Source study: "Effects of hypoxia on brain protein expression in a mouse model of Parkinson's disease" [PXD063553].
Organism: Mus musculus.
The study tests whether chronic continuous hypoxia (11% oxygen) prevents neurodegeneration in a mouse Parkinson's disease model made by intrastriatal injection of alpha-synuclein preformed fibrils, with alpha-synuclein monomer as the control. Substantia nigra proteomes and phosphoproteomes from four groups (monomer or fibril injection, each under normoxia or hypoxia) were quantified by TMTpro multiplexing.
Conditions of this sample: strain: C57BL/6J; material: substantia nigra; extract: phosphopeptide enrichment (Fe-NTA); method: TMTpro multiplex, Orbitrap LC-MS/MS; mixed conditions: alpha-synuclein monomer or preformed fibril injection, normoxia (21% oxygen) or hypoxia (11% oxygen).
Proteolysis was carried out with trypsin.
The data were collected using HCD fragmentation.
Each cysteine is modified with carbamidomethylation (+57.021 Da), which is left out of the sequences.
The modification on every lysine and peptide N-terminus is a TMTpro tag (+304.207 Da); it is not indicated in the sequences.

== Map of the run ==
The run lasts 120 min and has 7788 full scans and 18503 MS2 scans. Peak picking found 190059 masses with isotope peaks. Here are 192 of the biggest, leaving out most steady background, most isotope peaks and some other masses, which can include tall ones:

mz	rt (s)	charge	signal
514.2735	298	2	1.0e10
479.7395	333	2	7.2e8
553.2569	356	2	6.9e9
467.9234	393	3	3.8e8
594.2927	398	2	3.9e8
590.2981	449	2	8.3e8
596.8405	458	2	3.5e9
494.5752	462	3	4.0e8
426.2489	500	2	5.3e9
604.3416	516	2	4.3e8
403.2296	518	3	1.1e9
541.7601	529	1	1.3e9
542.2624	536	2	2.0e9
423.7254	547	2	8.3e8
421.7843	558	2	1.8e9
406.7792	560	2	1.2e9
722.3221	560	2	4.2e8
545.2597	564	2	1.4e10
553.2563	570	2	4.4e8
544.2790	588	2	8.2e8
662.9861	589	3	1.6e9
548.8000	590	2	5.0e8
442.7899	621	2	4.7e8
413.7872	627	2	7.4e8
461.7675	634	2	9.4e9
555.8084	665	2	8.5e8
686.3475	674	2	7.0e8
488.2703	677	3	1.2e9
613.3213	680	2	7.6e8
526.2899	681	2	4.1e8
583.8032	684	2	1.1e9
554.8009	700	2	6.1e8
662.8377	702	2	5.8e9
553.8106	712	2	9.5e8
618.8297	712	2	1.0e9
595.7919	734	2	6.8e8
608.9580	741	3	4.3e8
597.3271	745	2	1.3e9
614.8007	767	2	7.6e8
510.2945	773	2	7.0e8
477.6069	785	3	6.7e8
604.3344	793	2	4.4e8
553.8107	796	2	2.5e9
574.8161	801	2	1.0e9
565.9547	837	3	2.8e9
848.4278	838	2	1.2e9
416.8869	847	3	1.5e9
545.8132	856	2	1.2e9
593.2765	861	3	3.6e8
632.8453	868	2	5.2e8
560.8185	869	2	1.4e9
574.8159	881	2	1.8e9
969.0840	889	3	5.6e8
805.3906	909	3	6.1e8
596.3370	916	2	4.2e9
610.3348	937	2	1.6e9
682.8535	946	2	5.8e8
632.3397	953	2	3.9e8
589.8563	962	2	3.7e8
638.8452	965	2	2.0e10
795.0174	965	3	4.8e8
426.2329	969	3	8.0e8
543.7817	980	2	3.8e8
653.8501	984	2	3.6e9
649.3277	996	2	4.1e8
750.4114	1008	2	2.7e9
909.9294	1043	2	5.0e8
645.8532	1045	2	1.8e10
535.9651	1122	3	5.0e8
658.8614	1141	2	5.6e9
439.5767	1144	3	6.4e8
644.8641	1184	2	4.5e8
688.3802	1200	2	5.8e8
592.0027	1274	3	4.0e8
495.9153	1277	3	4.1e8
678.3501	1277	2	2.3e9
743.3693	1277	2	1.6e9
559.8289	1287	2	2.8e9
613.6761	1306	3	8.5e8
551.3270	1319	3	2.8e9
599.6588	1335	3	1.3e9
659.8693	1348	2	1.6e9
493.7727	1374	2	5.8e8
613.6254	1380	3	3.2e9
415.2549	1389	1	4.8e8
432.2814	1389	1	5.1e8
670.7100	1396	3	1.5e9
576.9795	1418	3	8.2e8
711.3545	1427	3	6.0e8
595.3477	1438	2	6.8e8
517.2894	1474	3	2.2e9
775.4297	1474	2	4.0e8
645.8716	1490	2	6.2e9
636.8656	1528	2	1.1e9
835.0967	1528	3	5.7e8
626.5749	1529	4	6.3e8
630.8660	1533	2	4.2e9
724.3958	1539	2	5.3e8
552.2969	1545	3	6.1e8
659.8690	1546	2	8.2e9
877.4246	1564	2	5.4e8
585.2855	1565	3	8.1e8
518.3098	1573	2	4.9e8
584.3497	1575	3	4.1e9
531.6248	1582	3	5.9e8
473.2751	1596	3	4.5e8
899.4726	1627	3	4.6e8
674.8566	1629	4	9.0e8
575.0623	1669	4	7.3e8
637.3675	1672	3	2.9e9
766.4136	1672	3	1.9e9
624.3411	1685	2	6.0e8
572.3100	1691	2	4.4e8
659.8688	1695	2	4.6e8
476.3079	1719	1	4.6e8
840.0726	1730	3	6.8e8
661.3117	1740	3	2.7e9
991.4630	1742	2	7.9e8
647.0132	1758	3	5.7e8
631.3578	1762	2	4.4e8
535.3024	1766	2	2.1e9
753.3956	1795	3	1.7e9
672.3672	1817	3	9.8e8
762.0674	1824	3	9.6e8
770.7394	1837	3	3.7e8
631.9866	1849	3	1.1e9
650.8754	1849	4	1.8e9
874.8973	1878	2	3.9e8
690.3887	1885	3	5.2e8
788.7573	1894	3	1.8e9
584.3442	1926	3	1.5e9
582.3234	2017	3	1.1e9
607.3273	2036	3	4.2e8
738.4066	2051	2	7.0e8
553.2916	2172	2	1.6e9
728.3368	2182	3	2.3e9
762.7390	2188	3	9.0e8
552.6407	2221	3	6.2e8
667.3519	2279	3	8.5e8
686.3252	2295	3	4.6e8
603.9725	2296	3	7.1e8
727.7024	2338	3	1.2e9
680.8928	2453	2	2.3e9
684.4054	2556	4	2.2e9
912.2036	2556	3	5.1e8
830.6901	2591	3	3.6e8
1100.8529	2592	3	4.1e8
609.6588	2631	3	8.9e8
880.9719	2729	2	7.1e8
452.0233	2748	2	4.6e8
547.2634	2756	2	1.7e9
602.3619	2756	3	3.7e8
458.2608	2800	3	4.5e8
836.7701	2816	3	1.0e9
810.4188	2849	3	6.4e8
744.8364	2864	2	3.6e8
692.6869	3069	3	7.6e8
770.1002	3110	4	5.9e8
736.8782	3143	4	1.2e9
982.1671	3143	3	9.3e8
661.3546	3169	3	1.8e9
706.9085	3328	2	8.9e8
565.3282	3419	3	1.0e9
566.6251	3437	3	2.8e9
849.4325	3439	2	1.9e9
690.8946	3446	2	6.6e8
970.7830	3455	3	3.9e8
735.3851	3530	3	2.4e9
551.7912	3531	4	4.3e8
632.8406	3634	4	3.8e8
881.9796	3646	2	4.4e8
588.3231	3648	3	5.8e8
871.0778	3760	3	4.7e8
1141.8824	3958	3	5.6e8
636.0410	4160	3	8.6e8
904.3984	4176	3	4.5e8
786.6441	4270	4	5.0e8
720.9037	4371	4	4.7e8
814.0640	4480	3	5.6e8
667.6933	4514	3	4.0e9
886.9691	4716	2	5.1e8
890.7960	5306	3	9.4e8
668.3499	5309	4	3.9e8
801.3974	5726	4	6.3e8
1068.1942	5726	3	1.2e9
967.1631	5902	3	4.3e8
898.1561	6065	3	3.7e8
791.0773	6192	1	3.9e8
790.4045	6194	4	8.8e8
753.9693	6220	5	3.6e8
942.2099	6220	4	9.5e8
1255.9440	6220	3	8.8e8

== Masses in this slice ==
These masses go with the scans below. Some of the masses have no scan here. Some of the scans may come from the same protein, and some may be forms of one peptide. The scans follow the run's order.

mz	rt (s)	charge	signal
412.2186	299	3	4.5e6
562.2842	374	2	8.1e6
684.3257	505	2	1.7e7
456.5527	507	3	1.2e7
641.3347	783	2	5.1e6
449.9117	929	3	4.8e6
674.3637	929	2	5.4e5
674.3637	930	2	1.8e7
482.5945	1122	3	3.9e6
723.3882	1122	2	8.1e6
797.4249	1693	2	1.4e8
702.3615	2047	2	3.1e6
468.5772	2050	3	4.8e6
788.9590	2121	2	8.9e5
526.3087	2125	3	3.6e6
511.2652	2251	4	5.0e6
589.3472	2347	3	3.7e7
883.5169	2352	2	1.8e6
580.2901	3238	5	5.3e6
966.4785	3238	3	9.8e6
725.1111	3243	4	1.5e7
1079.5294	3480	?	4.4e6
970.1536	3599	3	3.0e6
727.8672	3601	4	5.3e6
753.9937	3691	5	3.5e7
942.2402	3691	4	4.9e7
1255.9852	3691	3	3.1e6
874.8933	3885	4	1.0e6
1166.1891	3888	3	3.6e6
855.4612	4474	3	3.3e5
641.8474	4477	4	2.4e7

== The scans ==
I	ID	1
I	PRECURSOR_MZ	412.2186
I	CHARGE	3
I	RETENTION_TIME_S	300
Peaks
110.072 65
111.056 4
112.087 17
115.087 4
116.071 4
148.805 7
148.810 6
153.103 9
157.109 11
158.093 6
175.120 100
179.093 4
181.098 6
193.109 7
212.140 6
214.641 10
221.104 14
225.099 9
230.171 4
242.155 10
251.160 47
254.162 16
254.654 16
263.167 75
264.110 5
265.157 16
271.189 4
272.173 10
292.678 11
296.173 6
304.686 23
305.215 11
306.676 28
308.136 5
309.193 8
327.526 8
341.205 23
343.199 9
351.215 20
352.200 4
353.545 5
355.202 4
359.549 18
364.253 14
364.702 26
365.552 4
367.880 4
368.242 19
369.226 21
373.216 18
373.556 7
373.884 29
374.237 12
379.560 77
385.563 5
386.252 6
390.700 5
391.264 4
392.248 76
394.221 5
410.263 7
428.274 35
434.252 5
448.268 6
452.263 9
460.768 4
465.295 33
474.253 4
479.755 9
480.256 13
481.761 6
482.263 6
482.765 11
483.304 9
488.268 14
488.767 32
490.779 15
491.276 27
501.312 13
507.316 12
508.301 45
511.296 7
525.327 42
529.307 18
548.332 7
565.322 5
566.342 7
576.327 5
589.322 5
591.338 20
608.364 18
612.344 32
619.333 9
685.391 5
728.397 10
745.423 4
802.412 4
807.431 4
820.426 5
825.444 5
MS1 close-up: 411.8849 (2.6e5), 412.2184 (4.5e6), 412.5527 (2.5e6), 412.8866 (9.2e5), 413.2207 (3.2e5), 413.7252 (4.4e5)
Leading candidate: SHT[+79.9663]PPRR
ID confidence: almost certain
Labelled peaks: y1 at 175.120 | y3 at 428.274 | y3^2 at 214.641 | y4 at 525.327 | y4^2 at 263.167 | b1 at 392.248 | b2 at 529.307 | b2^2 at 265.157 | y1-H2O at 157.109 | y1-NH3 at 158.093 | y3-H2O at 410.263 | y4-H2O at 507.316 | y4-NH3 at 508.301 | y4-NH3^2 at 254.654 | y5-H3PO4 at 608.364 | y5-H3PO4^2 at 304.686 | y6-H3PO4 at 745.423 | y6-H3PO4^2 at 373.216 | b2-H2O at 511.296 | b3-H3PO4 at 612.344 | b3-H3PO4^2 at 306.676 | b4-H3PO4^2 at 355.202 | a1 at 364.253 | a2 at 501.312 | precursor-H3PO4^3 at 379.560 | internal PR at 254.162 | internal PPR at 351.215 | imm(H) at 110.072 | imm(R-NH3) at 112.087 | whole tag at 305.215

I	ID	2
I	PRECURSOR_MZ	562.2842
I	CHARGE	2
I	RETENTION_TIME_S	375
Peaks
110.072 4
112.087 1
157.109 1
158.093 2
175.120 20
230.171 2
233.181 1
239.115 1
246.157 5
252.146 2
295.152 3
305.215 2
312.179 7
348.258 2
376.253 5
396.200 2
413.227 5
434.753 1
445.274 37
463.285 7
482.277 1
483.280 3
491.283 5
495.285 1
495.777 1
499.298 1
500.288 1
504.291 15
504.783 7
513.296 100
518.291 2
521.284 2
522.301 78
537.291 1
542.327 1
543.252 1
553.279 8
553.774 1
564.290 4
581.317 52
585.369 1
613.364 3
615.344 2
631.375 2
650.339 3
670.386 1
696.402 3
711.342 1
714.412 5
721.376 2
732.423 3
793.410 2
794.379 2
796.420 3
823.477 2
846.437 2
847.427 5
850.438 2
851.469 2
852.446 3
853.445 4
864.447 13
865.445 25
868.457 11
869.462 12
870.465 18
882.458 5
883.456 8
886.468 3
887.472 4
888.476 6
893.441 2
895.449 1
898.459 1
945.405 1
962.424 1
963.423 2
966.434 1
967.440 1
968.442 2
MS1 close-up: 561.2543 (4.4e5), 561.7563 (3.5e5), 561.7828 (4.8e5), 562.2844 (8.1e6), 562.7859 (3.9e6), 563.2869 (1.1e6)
Leading candidate: AS[+79.9663]PATHR
ID confidence: almost certain
Labelled peaks: y1 at 175.120 | y2 at 312.179 | y3 at 413.227 | y5 at 581.317 | b1 at 376.253 | b2 at 543.252 | b4 at 711.342 | y1-H2O at 157.109 | y1-NH3 at 158.093 | y2-NH3 at 295.152 | y3-NH3 at 396.200 | y5-NH3 at 564.290 | y6-H3PO4 at 650.339 | b2-H3PO4 at 445.274 | b3-H3PO4 at 542.327 | b4-H3PO4 at 613.364 | b5-H3PO4 at 714.412 | b5-H2O at 794.379 | b6-H3PO4 at 851.469 | a1 at 348.258 | precursor-H3PO4^2 at 513.296 | precursor-H2O^2 at 553.279 | precursor-NH3^2 at 553.774 | internal TH at 239.115 | imm(H) at 110.072 | imm(R-NH3) at 112.087 | whole tag at 305.215

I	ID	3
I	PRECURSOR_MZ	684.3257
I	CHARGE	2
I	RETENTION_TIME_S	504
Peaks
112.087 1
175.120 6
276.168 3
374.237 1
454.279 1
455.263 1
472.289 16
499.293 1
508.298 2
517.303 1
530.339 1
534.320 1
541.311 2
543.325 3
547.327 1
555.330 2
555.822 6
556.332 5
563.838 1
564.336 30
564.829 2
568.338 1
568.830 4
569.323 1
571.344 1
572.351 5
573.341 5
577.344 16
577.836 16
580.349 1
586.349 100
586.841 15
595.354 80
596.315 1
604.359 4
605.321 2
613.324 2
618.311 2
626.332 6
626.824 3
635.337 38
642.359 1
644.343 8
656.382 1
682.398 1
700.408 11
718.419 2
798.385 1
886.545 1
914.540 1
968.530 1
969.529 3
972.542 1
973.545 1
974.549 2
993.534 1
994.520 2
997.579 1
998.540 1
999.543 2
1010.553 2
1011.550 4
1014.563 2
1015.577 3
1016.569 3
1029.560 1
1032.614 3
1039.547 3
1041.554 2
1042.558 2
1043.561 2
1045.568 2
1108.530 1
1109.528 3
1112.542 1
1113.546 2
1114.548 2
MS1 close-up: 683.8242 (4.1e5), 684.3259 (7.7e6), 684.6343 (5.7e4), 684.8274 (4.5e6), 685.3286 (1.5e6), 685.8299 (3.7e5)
Leading candidate: S[+79.9663]RTS[+79.9663]PVTR
ID confidence: almost certain
Labelled peaks: y1 at 175.120 | y2 at 276.168 | y4 at 472.289 | y4-H2O at 454.279 | y4-NH3 at 455.263 | y5-H3PO4 at 541.311 | y6-H3PO4 at 642.359 | b2-H3PO4 at 530.339 | b4-H3PO4 at 798.385 | b6-H3PO4 at 994.520 | precursor-H3PO4^2 at 635.337 | imm(R-NH3) at 112.087

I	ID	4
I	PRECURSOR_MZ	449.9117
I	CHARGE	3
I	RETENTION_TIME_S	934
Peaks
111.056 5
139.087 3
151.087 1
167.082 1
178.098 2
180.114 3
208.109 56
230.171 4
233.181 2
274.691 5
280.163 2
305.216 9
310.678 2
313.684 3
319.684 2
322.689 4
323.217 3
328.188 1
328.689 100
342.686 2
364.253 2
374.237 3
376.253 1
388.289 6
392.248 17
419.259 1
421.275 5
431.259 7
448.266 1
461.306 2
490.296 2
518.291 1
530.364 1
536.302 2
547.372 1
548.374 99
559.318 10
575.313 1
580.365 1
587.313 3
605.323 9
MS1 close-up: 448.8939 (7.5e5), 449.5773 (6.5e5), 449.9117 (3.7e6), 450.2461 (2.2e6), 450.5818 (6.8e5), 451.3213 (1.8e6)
Leading candidate: SGSS[+79.9663]PPK
ID confidence: highly likely
Labelled peaks: y2 at 548.374 | y2^2 at 274.691 | y3^2 at 323.217 | b1 at 392.248 | b3 at 536.302 | y2-H2O at 530.364 | b2-H2O at 431.259 | b3-H2O at 518.291 | b4-H3PO4 at 605.323 | a1 at 364.253 | a2 at 421.275 | whole tag at 305.216

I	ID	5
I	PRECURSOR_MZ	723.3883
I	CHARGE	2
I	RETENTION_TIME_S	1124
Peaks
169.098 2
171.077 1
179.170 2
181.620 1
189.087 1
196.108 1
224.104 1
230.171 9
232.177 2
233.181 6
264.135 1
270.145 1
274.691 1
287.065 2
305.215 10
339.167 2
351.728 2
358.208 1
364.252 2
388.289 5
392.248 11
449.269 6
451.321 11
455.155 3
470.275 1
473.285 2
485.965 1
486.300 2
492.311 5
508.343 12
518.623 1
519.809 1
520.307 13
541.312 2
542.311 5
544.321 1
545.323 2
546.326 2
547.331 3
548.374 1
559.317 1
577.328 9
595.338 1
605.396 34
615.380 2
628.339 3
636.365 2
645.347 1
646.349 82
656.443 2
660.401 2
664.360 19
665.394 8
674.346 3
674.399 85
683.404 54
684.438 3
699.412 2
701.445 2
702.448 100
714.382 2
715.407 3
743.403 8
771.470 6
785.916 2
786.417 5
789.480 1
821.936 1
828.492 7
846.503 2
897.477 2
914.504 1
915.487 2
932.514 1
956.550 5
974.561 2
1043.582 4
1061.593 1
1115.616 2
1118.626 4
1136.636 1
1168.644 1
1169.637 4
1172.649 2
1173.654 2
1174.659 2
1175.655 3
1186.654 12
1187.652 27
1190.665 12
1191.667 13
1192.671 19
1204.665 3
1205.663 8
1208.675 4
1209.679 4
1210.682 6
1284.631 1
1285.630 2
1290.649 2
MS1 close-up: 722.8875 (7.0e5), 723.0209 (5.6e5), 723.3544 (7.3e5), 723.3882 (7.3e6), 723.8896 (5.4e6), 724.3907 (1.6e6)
Leading candidate: SGAGS[+79.9663]PPGK
ID confidence: almost certain
Labelled peaks: y1 at 451.321 | y2 at 508.343 | y3 at 605.396 | y4 at 702.448 | y4^2 at 351.728 | b1 at 392.248 | b2 at 449.269 | b3 at 520.307 | b4 at 577.328 | y4-H2O at 684.438 | y5-H3PO4 at 771.470 | y6-H3PO4 at 828.492 | y8-H3PO4 at 956.550 | b4-H2O at 559.317 | b5-H3PO4 at 646.349 | b6-H3PO4 at 743.403 | b8-H3PO4 at 897.477 | a1 at 364.252 | a3 at 492.311 | precursor-H3PO4^2 at 674.399 | precursor-H2O^2 at 714.382 | whole tag at 305.215

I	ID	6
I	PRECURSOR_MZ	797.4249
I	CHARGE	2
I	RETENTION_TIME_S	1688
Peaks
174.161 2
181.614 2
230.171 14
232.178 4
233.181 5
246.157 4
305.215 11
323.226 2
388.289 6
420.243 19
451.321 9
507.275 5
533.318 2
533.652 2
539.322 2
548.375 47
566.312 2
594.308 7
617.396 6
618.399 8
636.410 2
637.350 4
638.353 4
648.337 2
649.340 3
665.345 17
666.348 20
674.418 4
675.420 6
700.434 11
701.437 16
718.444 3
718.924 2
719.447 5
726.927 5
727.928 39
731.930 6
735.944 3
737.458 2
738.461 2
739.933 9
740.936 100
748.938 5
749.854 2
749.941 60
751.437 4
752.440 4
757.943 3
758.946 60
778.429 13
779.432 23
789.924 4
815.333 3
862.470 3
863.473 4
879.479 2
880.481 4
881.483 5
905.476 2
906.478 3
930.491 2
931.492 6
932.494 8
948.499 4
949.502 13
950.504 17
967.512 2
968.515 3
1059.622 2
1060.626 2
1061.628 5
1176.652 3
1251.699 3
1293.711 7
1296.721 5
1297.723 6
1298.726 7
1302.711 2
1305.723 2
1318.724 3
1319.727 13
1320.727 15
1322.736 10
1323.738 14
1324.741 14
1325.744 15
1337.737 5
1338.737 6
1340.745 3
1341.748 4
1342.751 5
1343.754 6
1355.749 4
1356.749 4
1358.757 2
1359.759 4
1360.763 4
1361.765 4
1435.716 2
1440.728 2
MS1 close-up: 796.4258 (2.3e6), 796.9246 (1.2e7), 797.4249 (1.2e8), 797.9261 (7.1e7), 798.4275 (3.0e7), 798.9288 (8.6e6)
Leading candidate: unknown

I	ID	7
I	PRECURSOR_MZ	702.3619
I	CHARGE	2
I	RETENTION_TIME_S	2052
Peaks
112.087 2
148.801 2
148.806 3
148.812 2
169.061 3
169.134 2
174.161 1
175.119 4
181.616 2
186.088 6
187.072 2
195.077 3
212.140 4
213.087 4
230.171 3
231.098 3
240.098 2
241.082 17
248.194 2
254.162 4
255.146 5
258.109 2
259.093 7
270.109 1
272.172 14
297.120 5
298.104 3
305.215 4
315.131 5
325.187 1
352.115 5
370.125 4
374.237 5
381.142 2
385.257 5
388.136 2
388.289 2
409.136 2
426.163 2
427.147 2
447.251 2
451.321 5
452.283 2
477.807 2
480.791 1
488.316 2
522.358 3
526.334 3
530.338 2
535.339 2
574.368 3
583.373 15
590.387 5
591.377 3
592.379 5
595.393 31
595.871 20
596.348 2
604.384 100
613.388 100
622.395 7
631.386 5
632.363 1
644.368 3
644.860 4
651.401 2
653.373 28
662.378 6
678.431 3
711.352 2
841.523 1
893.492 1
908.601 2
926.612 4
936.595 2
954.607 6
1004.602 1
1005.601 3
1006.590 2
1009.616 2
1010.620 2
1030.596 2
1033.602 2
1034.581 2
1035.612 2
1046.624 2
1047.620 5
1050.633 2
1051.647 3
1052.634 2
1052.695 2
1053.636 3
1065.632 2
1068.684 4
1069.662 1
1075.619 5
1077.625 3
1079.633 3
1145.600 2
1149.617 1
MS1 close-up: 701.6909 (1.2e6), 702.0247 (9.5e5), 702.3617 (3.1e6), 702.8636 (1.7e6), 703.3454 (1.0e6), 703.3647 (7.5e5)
Leading candidate: S[+79.9663]RT[+79.9663]PLLPR
ID confidence: almost certain
Labelled peaks: y1 at 175.119 | y2 at 272.172 | y3 at 385.257 | y5 at 595.393 | y2-H2O at 254.162 | y2-NH3 at 255.146 | y6-H3PO4 at 678.431 | b2-H3PO4 at 530.338 | b3-H3PO4 at 711.352 | b6-H3PO4 at 1034.581 | precursor-H3PO4^2 at 653.373 | imm(R-NH3) at 112.087 | whole tag at 305.215

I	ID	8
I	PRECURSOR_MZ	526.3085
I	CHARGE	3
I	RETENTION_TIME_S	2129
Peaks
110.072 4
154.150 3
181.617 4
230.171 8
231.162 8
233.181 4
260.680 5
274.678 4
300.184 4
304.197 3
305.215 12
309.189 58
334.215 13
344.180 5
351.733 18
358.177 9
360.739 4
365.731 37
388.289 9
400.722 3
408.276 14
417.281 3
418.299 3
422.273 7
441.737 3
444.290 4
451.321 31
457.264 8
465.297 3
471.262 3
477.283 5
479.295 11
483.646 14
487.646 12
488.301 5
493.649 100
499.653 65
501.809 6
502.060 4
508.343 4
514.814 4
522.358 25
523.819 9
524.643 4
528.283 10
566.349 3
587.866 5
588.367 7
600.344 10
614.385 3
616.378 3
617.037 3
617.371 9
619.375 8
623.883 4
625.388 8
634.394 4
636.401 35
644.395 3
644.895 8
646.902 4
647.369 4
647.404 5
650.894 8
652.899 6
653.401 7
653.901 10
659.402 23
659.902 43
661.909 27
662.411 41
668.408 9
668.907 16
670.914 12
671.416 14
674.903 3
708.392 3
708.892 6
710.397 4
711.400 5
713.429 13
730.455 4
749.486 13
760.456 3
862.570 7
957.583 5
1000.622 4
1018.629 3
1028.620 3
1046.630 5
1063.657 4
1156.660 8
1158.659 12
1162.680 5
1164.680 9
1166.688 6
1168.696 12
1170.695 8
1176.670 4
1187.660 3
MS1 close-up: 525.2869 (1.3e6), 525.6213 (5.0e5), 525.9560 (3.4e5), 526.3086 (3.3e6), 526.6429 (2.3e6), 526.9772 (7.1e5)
Leading candidate: RSS[+79.9663]LLNAK
ID confidence: almost certain
Labelled peaks: y1 at 451.321 | y2 at 522.358 | y3 at 636.401 | y4 at 749.486 | y5 at 862.570 | b1^2 at 231.162 | b2^2 at 274.678 | b3^2 at 358.177 | b5^2 at 471.262 | b6^2 at 528.283 | y3-NH3 at 619.375 | y7-H3PO4 at 1018.629 | b3-H3PO4 at 617.371 | b3-H3PO4^2 at 309.189 | b4-H3PO4 at 730.455 | b4-H3PO4^2 at 365.731 | b5-H3PO4^2 at 422.273 | b6-H3PO4 at 957.583 | b6-H3PO4^2 at 479.295 | b7-H3PO4 at 1028.620 | b7-H3PO4^2 at 514.814 | precursor-H3PO4^3 at 493.649 | whole tag at 305.215

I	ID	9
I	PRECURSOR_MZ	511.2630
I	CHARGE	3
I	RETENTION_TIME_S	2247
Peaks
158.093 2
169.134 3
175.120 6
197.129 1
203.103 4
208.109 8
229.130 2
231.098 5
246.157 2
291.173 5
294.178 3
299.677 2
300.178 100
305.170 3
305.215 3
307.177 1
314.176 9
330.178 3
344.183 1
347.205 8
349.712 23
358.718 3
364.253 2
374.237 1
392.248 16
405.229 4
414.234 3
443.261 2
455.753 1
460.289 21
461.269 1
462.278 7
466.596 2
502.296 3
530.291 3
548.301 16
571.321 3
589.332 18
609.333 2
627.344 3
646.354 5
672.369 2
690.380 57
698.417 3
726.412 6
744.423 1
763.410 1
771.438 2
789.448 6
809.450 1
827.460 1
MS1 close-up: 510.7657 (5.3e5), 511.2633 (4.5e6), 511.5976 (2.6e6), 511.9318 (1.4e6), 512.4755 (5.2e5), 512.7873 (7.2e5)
Leading candidate: SSS[+79.9663]PVTELTAR
ID confidence: more likely than not
Other candidates: SS[+79.9663]SPVTELTAR [less likely]
The doubt is over which residue is modified.
Labelled peaks, taking the likeliest candidate: y1 at 175.120 | y2 at 246.157 | y3 at 347.205 | y4 at 460.289 | y5 at 589.332 | y6 at 690.380 | y7 at 789.448 | b1 at 392.248 | y1-NH3 at 158.093 | y2-NH3 at 229.130 | y3-NH3 at 330.178 | y4-NH3 at 443.261 | y5-H2O at 571.321 | y6-H2O at 672.369 | y7-H2O at 771.438 | b2-H2O at 461.269 | b3-H3PO4 at 548.301 | b5-H3PO4 at 744.423 | a1 at 364.253 | internal PV-CO at 169.134 | internal PV at 197.129 | internal TE-CO at 203.103 | internal TE at 231.098 | internal TEL at 344.183 | whole tag at 305.215

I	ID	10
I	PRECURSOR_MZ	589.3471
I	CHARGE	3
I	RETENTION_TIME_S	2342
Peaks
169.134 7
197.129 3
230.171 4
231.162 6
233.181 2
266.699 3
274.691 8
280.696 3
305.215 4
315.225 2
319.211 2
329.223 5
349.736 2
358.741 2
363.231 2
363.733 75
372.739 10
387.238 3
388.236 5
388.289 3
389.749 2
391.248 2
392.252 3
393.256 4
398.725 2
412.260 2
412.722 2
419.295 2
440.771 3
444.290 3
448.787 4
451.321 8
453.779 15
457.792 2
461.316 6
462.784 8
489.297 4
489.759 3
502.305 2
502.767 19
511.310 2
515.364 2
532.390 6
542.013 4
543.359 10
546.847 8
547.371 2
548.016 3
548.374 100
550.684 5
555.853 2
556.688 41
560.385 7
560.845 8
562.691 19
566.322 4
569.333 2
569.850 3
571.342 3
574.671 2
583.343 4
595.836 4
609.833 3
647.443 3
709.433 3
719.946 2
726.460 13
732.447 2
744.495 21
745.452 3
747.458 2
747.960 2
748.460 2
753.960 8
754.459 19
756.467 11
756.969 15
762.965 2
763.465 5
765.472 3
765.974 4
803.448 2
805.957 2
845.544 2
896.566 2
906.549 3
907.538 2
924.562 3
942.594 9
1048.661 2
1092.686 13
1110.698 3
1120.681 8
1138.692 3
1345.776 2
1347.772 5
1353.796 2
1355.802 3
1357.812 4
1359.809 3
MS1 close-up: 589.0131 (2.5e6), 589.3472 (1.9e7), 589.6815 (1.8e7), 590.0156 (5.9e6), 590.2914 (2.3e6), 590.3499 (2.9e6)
Leading candidate: RVPS[+79.9663]PTPVPK
ID confidence: almost certain
Labelled peaks: y1 at 451.321 | y2 at 548.374 | y2^2 at 274.691 | y3 at 647.443 | y4 at 744.495 | y5 at 845.544 | y6 at 942.594 | b1 at 461.316 | b1^2 at 231.162 | b2 at 560.385 | b2^2 at 280.696 | b3^2 at 329.223 | b4^2 at 412.722 | b8^2 at 609.833 | b2-NH3 at 543.359 | b4-H3PO4 at 726.460 | b4-H3PO4^2 at 363.733 | b5-H3PO4^2 at 412.260 | b6-H3PO4 at 924.562 | b6-H3PO4^2 at 462.784 | b6-H2O^2 at 502.767 | b7-H3PO4^2 at 511.310 | b8-H3PO4 at 1120.681 | b8-H3PO4^2 at 560.845 | a2 at 532.390 | precursor-H3PO4^3 at 556.688 | precursor-H2O^3 at 583.343 | internal VP-CO at 169.134 | internal VP at 197.129 | whole tag at 305.215

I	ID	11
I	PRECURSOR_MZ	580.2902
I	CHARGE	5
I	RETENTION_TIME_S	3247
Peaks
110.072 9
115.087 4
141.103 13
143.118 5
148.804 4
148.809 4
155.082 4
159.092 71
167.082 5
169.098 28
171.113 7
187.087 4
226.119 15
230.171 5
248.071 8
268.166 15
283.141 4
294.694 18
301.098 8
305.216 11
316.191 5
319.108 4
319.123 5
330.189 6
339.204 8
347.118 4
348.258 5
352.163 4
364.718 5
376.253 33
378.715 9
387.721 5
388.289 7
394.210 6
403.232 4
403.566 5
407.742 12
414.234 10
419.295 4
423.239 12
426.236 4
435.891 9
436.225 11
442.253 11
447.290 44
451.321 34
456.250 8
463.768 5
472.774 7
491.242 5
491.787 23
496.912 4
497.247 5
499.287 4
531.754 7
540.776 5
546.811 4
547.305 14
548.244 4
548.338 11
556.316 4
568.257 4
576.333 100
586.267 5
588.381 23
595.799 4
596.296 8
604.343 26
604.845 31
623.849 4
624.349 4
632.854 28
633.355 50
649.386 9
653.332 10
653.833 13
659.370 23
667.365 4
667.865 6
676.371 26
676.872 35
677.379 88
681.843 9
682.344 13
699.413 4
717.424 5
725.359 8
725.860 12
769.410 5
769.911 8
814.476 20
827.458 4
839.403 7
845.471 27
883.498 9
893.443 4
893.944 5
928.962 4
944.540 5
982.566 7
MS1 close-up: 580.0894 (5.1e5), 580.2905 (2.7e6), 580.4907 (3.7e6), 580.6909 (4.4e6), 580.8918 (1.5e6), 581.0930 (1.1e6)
Leading candidate: AAETPAVASCWSGPQVS[+79.9663]PEHK
ID confidence: almost certain
Labelled peaks: y1 at 451.321 | y2 at 588.381 | y2^2 at 294.694 | y3 at 717.424 | y4 at 814.476 | y4^2 at 407.742 | y5^2 at 491.242 | y6^2 at 540.776 | y8^2 at 653.332 | y8^3 at 435.891 | y9^2 at 681.843 | y10^2 at 725.359 | b1 at 376.253 | b2 at 447.290 | b3 at 576.333 | b4 at 677.379 | b6 at 845.471 | b7 at 944.540 | y3-H2O at 699.413 | y5-H3PO4 at 883.498 | y5-H3PO4^2 at 442.253 | y6-H3PO4 at 982.566 | y6-H3PO4^2 at 491.787 | y7-H2O^2 at 595.799 | y7-NH3^2 at 596.296 | y8-H3PO4^2 at 604.343 | y9-H3PO4^2 at 632.854 | y10-H3PO4^2 at 676.371 | y11-H3PO4^2 at 769.410 | b4-H2O at 659.370 | b6-H2O at 827.458 | a1 at 348.258 | a2 at 419.295 | a3 at 548.338 | a4 at 649.386 | internal PA-CO at 141.103 | internal AV-CO at 143.118 | internal GP at 155.082 | internal PA at 169.098 | internal AV at 171.113 | internal PQ at 226.119 | internal SC at 248.071 | internal PAV at 268.166 | internal GPQ at 283.141 | internal ASC-H2O at 301.098 | internal ASC at 319.108 | internal CW-CO at 319.123 | internal PAVA at 339.204 | internal CW at 347.118 | internal PAVAS at 426.236 | internal PAVASC at 586.267 | imm(H) at 110.072 | imm(W) at 159.092 | whole tag at 305.216 | y8^3 iso1 at 436.225 | y8-H3PO4^2 iso1 at 604.845 | y8^2 iso1 at 653.833 | y10-H3PO4^2 iso1 at 676.872 | y9^2 iso1 at 682.344 | y10^2 iso1 at 725.860 | y11-H3PO4^2 iso1 at 769.911

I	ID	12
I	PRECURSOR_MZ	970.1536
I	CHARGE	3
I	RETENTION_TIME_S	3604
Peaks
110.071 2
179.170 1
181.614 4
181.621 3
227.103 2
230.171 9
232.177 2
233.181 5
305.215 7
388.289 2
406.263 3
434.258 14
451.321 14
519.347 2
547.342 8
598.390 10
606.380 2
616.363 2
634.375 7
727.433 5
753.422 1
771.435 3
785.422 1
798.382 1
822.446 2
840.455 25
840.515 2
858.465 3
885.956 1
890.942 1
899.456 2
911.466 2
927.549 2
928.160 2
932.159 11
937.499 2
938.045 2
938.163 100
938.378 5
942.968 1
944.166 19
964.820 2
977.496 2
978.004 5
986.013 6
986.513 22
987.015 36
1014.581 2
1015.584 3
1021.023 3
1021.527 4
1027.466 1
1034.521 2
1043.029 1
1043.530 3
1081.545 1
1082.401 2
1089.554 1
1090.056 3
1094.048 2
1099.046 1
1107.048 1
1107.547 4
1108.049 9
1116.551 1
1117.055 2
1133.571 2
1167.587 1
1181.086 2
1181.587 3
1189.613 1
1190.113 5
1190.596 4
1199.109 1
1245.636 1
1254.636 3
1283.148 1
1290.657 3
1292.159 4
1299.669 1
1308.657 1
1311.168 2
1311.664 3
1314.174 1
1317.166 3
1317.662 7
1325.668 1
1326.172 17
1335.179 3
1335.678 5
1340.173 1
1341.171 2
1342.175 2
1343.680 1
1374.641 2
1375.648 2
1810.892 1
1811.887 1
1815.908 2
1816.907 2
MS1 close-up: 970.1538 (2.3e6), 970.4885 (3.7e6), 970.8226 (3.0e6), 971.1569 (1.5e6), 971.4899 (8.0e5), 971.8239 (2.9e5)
Leading candidate: ELSHS[+79.9663]PPRENSFESSLEFK
ID confidence: highly likely
Other candidates: ELSHSPPRENS[+79.9663]FESSLEFK [less likely]
The doubt is over which residue is modified.
Labelled peaks, taking the likeliest candidate: y1 at 451.321 | y2 at 598.390 | y3 at 727.433 | y4 at 840.515 | y5 at 927.549 | y6 at 1014.581 | y14^2 at 986.013 | b1 at 434.258 | b2 at 547.342 | b3 at 634.375 | b4 at 771.435 | y14-NH3^2 at 977.496 | b3-H2O at 616.363 | b4-H2O at 753.422 | b5-H3PO4 at 840.455 | b17-H3PO4^2 at 1107.048 | a1 at 406.263 | a2 at 519.347 | a3 at 606.380 | imm(H) at 110.071 | whole tag at 305.215 | y6 iso1 at 1015.584

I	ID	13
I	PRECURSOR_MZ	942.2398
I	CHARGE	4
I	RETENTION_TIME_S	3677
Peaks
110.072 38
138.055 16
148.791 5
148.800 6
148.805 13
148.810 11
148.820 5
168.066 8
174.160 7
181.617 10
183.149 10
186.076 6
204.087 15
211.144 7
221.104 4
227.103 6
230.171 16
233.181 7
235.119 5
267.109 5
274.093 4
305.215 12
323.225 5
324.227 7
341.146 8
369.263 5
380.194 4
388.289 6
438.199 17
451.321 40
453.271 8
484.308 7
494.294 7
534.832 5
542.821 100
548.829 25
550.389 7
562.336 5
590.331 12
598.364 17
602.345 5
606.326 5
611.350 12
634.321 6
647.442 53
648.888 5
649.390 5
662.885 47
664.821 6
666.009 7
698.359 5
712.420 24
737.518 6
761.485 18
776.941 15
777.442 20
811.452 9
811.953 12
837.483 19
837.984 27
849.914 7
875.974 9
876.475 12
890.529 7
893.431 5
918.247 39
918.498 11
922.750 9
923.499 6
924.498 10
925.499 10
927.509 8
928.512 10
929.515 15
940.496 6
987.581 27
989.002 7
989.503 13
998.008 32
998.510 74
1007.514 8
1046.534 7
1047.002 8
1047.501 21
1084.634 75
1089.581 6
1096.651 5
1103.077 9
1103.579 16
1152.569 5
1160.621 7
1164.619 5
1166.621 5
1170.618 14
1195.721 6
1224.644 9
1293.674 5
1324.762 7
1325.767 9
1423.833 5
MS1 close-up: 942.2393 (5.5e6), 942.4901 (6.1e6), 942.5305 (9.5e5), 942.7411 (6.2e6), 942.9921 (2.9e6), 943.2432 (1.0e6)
Leading candidate: KTEEVEVES[+79.9663]EEDPILEHPPENPVK
ID confidence: almost certain
Labelled peaks: y1 at 451.321 | y2 at 550.389 | y3 at 647.442 | y3^2 at 324.227 | y4 at 761.485 | y5 at 890.529 | y6 at 987.581 | y6^2 at 494.294 | y7 at 1084.634 | y7^2 at 542.821 | y8^2 at 611.350 | y12^2 at 837.483 | b1 at 737.518 | b1^2 at 369.263 | b3^2 at 484.308 | b4 at 1096.651 | b4^2 at 548.829 | b5 at 1195.721 | b5^2 at 598.364 | b6 at 1324.762 | b6^2 at 662.885 | b7 at 1423.833 | b7^2 at 712.420 | b8^2 at 776.941 | b12^2 at 1047.002 | y8-H2O^2 at 602.345 | b9-H3PO4^2 at 811.452 | b10-H3PO4^2 at 875.974 | b11-H3PO4^2 at 940.496 | b12-H3PO4^2 at 998.008 | b13-H3PO4^2 at 1046.534 | b14-H3PO4^2 at 1103.077 | internal PI-CO at 183.149 | internal PI at 211.144 | internal PE at 227.103 | internal HP at 235.119 | internal EH at 267.109 | internal PEN at 341.146 | internal LEH at 380.194 | internal PPEN at 438.199 | internal PILE at 453.271 | internal PILEH at 590.331 | internal PPENPV at 634.321 | imm(H) at 110.072 | whole tag at 305.215 | b8^2 iso1 at 777.442 | b9-H3PO4^2 iso1 at 811.953 | y12^2 iso1 at 837.984 | b10-H3PO4^2 iso1 at 876.475 | b12-H3PO4^2 iso1 at 998.510 | b14-H3PO4^2 iso1 at 1103.579 | b6 iso1 at 1325.767

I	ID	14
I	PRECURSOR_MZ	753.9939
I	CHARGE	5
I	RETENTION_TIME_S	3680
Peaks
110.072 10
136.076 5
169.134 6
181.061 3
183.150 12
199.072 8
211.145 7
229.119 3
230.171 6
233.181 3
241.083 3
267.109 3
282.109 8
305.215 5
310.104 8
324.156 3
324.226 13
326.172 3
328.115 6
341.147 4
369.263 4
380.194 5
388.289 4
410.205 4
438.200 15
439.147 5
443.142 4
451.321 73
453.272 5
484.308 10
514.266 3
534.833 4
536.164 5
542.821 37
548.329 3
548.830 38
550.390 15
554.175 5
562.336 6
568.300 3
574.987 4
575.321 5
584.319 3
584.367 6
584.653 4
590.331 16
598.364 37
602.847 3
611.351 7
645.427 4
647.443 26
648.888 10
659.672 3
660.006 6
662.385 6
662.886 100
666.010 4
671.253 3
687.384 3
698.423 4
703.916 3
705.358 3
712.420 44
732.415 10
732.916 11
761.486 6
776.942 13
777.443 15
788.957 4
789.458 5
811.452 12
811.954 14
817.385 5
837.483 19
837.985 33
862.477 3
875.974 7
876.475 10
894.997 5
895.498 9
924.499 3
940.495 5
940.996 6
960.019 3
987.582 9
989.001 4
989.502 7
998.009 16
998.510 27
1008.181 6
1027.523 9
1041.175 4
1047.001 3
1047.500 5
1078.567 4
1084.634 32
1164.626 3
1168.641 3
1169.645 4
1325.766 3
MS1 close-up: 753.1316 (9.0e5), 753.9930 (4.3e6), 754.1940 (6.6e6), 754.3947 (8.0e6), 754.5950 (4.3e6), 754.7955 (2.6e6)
Same neutral mass as scan 13, at another charge and at about the same time. The peaks in common include that scan's y3, y3^2, y4, y6, y7, y7^2, y8^2 and y12^2.
Leading candidate: KTEEVEVES[+79.9663]EEDPILEHPPENPVK
ID confidence: almost certain
Labelled peaks: y1 at 451.321 | y2 at 550.390 | y3 at 647.443 | y3^2 at 324.226 | y4 at 761.486 | y6 at 987.582 | y7 at 1084.634 | y7^2 at 542.821 | y8^2 at 611.351 | y10^2 at 732.415 | y11^2 at 788.957 | y12^2 at 837.483 | y13^2 at 894.997 | b1^2 at 369.263 | b3^2 at 484.308 | b4^2 at 548.830 | b5^2 at 598.364 | b6^2 at 662.886 | b7^2 at 712.420 | b8^2 at 776.942 | b12^2 at 1047.001 | b9-H3PO4^2 at 811.452 | b10-H3PO4^2 at 875.974 | b11-H3PO4^2 at 940.495 | b12-H3PO4^2 at 998.009 | internal PI-CO at 183.150 | internal PI at 211.145 | internal EV at 229.119 | internal EH at 267.109 | internal PPE at 324.156 | internal DPI at 326.172 | internal PEN at 341.147 | internal LEH at 380.194 | internal PPEN at 438.200 | internal PILE at 453.272 | internal PILEH at 590.331 | internal PILEHP at 687.384 | imm(H) at 110.072 | whole tag at 305.215 | y10^2 iso1 at 732.916 | b8^2 iso1 at 777.443 | y11^2 iso1 at 789.458 | b9-H3PO4^2 iso1 at 811.954 | y12^2 iso1 at 837.985 | b10-H3PO4^2 iso1 at 876.475 | y13^2 iso1 at 895.498 | b11-H3PO4^2 iso1 at 940.996 | b12-H3PO4^2 iso1 at 998.510 | b12^2 iso1 at 1047.500

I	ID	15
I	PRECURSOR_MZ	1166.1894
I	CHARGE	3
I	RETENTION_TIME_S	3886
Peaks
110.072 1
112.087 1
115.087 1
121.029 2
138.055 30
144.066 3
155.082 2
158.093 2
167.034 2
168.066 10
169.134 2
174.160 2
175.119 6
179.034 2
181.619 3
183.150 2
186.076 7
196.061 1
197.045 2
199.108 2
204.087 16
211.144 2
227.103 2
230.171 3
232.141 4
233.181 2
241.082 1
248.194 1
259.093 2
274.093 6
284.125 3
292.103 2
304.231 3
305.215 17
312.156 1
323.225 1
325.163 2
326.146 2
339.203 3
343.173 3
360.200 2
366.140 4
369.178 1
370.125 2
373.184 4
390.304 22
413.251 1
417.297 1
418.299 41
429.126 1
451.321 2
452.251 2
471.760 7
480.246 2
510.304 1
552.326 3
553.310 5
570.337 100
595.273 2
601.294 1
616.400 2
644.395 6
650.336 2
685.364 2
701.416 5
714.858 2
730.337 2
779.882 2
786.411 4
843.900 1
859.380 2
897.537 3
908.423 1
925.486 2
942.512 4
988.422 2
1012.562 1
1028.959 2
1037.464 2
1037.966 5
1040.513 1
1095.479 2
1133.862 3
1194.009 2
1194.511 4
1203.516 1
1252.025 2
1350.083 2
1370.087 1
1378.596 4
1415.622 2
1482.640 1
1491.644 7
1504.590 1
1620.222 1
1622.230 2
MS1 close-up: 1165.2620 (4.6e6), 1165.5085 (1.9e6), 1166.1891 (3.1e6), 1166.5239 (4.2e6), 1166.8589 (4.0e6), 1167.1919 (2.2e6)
Leading candidate: LPEGPVDS[+79.9663]EDEEEEEEEIDRTDPLQGR
ID confidence: almost certain
Labelled peaks: y1 at 175.119 | y2 at 232.141 | y3 at 360.200 | y5 at 570.337 | y6 at 685.364 | y7 at 786.411 | y8 at 942.512 | y8^2 at 471.760 | y11^2 at 650.336 | y12^2 at 714.858 | y14^2 at 843.900 | y15^2 at 908.423 | y17^2 at 1037.464 | b1 at 418.299 | b3 at 644.395 | b4 at 701.416 | b6 at 897.537 | b7 at 1012.562 | y1-NH3 at 158.093 | y3-NH3 at 343.173 | y5-NH3 at 553.310 | y8-NH3 at 925.486 | y9-NH3 at 1040.513 | y17-NH3^2 at 1028.959 | y20-H3PO4^2 at 1194.009 | a1 at 390.304 | a3 at 616.400 | internal GP at 155.082 | internal PL-CO at 183.150 | internal PE-CO at 199.108 | internal PL at 211.144 | internal PE at 227.103 | internal EE-H2O at 241.082 | internal EE at 259.093 | internal PEG at 284.125 | internal PVD at 312.156 | internal PLQ at 339.203 | internal GPVD at 369.178 | internal DRT at 373.184 | internal PEGPV at 480.246 | internal PEGPVD at 595.273 | imm(R-NH3) at 112.087 | whole tag at 305.215 | y17^2 iso1 at 1037.966 | y20-H3PO4^2 iso1 at 1194.511

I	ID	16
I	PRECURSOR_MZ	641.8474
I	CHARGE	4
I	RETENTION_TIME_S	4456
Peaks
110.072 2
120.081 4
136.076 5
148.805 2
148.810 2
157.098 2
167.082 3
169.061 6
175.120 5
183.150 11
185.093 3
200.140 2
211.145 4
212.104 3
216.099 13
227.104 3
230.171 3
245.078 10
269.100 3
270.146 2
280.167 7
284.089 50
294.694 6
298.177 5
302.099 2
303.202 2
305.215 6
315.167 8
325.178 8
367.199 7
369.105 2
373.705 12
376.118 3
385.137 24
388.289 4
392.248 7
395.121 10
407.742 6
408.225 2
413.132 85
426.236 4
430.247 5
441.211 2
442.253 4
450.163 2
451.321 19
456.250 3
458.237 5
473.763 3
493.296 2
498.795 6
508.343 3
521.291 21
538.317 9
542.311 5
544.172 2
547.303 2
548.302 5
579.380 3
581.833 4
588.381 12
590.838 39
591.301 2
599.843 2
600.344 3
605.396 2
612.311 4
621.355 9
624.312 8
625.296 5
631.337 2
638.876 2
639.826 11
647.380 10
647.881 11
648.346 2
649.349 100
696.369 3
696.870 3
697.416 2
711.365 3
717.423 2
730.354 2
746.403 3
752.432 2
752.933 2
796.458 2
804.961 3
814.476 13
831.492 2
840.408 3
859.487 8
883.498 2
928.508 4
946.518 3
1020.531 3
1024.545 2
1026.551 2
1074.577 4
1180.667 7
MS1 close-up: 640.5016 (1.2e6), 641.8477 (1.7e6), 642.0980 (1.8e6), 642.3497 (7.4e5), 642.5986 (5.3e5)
Leading candidate: SEQPLSQVLPSLS[+79.9663]PEHK
ID confidence: almost certain
Labelled peaks: y1 at 451.321 | y2 at 588.381 | y2^2 at 294.694 | y3 at 717.423 | y4 at 814.476 | y4^2 at 407.742 | y7^2 at 591.301 | y8^2 at 639.826 | y9^2 at 696.369 | b1 at 392.248 | b2 at 521.291 | b3 at 649.349 | b4 at 746.403 | b5 at 859.487 | b6 at 946.518 | b7 at 1074.577 | y4-H2O at 796.458 | y5-H3PO4 at 883.498 | y5-H3PO4^2 at 442.253 | y6-H3PO4^2 at 498.795 | y7-H3PO4^2 at 542.311 | y8-H3PO4 at 1180.667 | y8-H3PO4^2 at 590.838 | y9-H3PO4^2 at 647.380 | b3-H2O at 631.337 | b6-H2O at 928.508 | a2 at 493.296 | a3 at 621.355 | a5 at 831.492 | internal PS-CO at 157.098 | internal PS-H2O at 167.082 | internal PL-CO at 183.150 | internal PS at 185.093 | internal PL at 211.145 | internal SQ at 216.099 | internal PE at 227.104 | internal PLS-H2O at 280.167 | internal PLS at 298.177 | internal SQV at 315.167 | internal QPLS at 426.236 | imm(H) at 110.072 | whole tag at 305.215 | y9-H3PO4^2 iso1 at 647.881 | y9^2 iso1 at 696.870

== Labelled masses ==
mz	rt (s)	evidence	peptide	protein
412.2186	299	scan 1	SHT[+79.9663]PPRR	Srrm2
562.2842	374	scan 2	AS[+79.9663]PATHR	Srrm2
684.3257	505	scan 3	S[+79.9663]RTS[+79.9663]PVTR	Srrm2
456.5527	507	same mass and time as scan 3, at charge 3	S[+79.9663]RTS[+79.9663]PVTR	Srrm2
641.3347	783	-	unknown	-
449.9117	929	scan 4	SGSS[+79.9663]PPK	Srrm2
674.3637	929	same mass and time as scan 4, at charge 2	SGSS[+79.9663]PPK	Srrm2
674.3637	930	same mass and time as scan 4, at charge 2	SGSS[+79.9663]PPK	Srrm2
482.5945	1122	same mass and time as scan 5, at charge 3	SGAGS[+79.9663]PPGK	Srrm2
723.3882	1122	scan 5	SGAGS[+79.9663]PPGK	Srrm2
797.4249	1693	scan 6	unknown	-
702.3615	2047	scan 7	S[+79.9663]RT[+79.9663]PLLPR	Srrm2
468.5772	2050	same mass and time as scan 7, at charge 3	S[+79.9663]RT[+79.9663]PLLPR	Srrm2
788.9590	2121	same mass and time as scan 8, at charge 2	RSS[+79.9663]LLNAK	Rapgef6
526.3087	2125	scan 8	RSS[+79.9663]LLNAK	Rapgef6
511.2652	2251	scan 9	SSS[+79.9663]PVTELTAR (site uncertain)	Srrm2
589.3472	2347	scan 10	RVPS[+79.9663]PTPVPK	Srrm2
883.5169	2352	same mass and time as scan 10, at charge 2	RVPS[+79.9663]PTPVPK	Srrm2
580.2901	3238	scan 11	AAETPAVASCWSGPQVS[+79.9663]PEHK	Srrm2
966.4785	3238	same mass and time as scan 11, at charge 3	AAETPAVASCWSGPQVS[+79.9663]PEHK	Srrm2
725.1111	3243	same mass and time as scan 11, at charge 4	AAETPAVASCWSGPQVS[+79.9663]PEHK	Srrm2
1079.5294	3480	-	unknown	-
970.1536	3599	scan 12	ELSHS[+79.9663]PPRENSFESSLEFK (site uncertain)	Srrm2
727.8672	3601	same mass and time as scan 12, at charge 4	ELSHS[+79.9663]PPRENSFESSLEFK (site uncertain)	Srrm2
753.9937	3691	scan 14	KTEEVEVES[+79.9663]EEDPILEHPPENPVK	Impact
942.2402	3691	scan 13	KTEEVEVES[+79.9663]EEDPILEHPPENPVK	Impact
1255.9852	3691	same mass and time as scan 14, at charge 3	KTEEVEVES[+79.9663]EEDPILEHPPENPVK	Impact
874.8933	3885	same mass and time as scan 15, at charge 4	LPEGPVDS[+79.9663]EDEEEEEEEIDRTDPLQGR	Rapgef6
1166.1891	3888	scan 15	LPEGPVDS[+79.9663]EDEEEEEEEIDRTDPLQGR	Rapgef6
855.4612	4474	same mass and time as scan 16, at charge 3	SEQPLSQVLPSLS[+79.9663]PEHK	Srrm2
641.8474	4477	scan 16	SEQPLSQVLPSLS[+79.9663]PEHK	Srrm2

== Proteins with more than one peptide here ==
- Scans 1, 2, 3, 4, 5, 7, 9, 10, 11, 12 and 16: 11 peptides of Serine/arginine repetitive matrix protein 2 (Srrm2, Q8BTI8). These scans cover residues 794-800, 1066-1076, 1175-1183, 1204-1220, 1253-1292, 1638-1644, 1824-1830, 1924-1931, 1984-1991 and 2532-2541 of its 2703 residues.
- Scans 8 and 15: 2 peptides of Rap guanine nucleotide exchange factor (GEF) 6 (Rapgef6, Q5NCJ1). These scans cover residues 223-249 and 1100-1107 of its 1609 residues.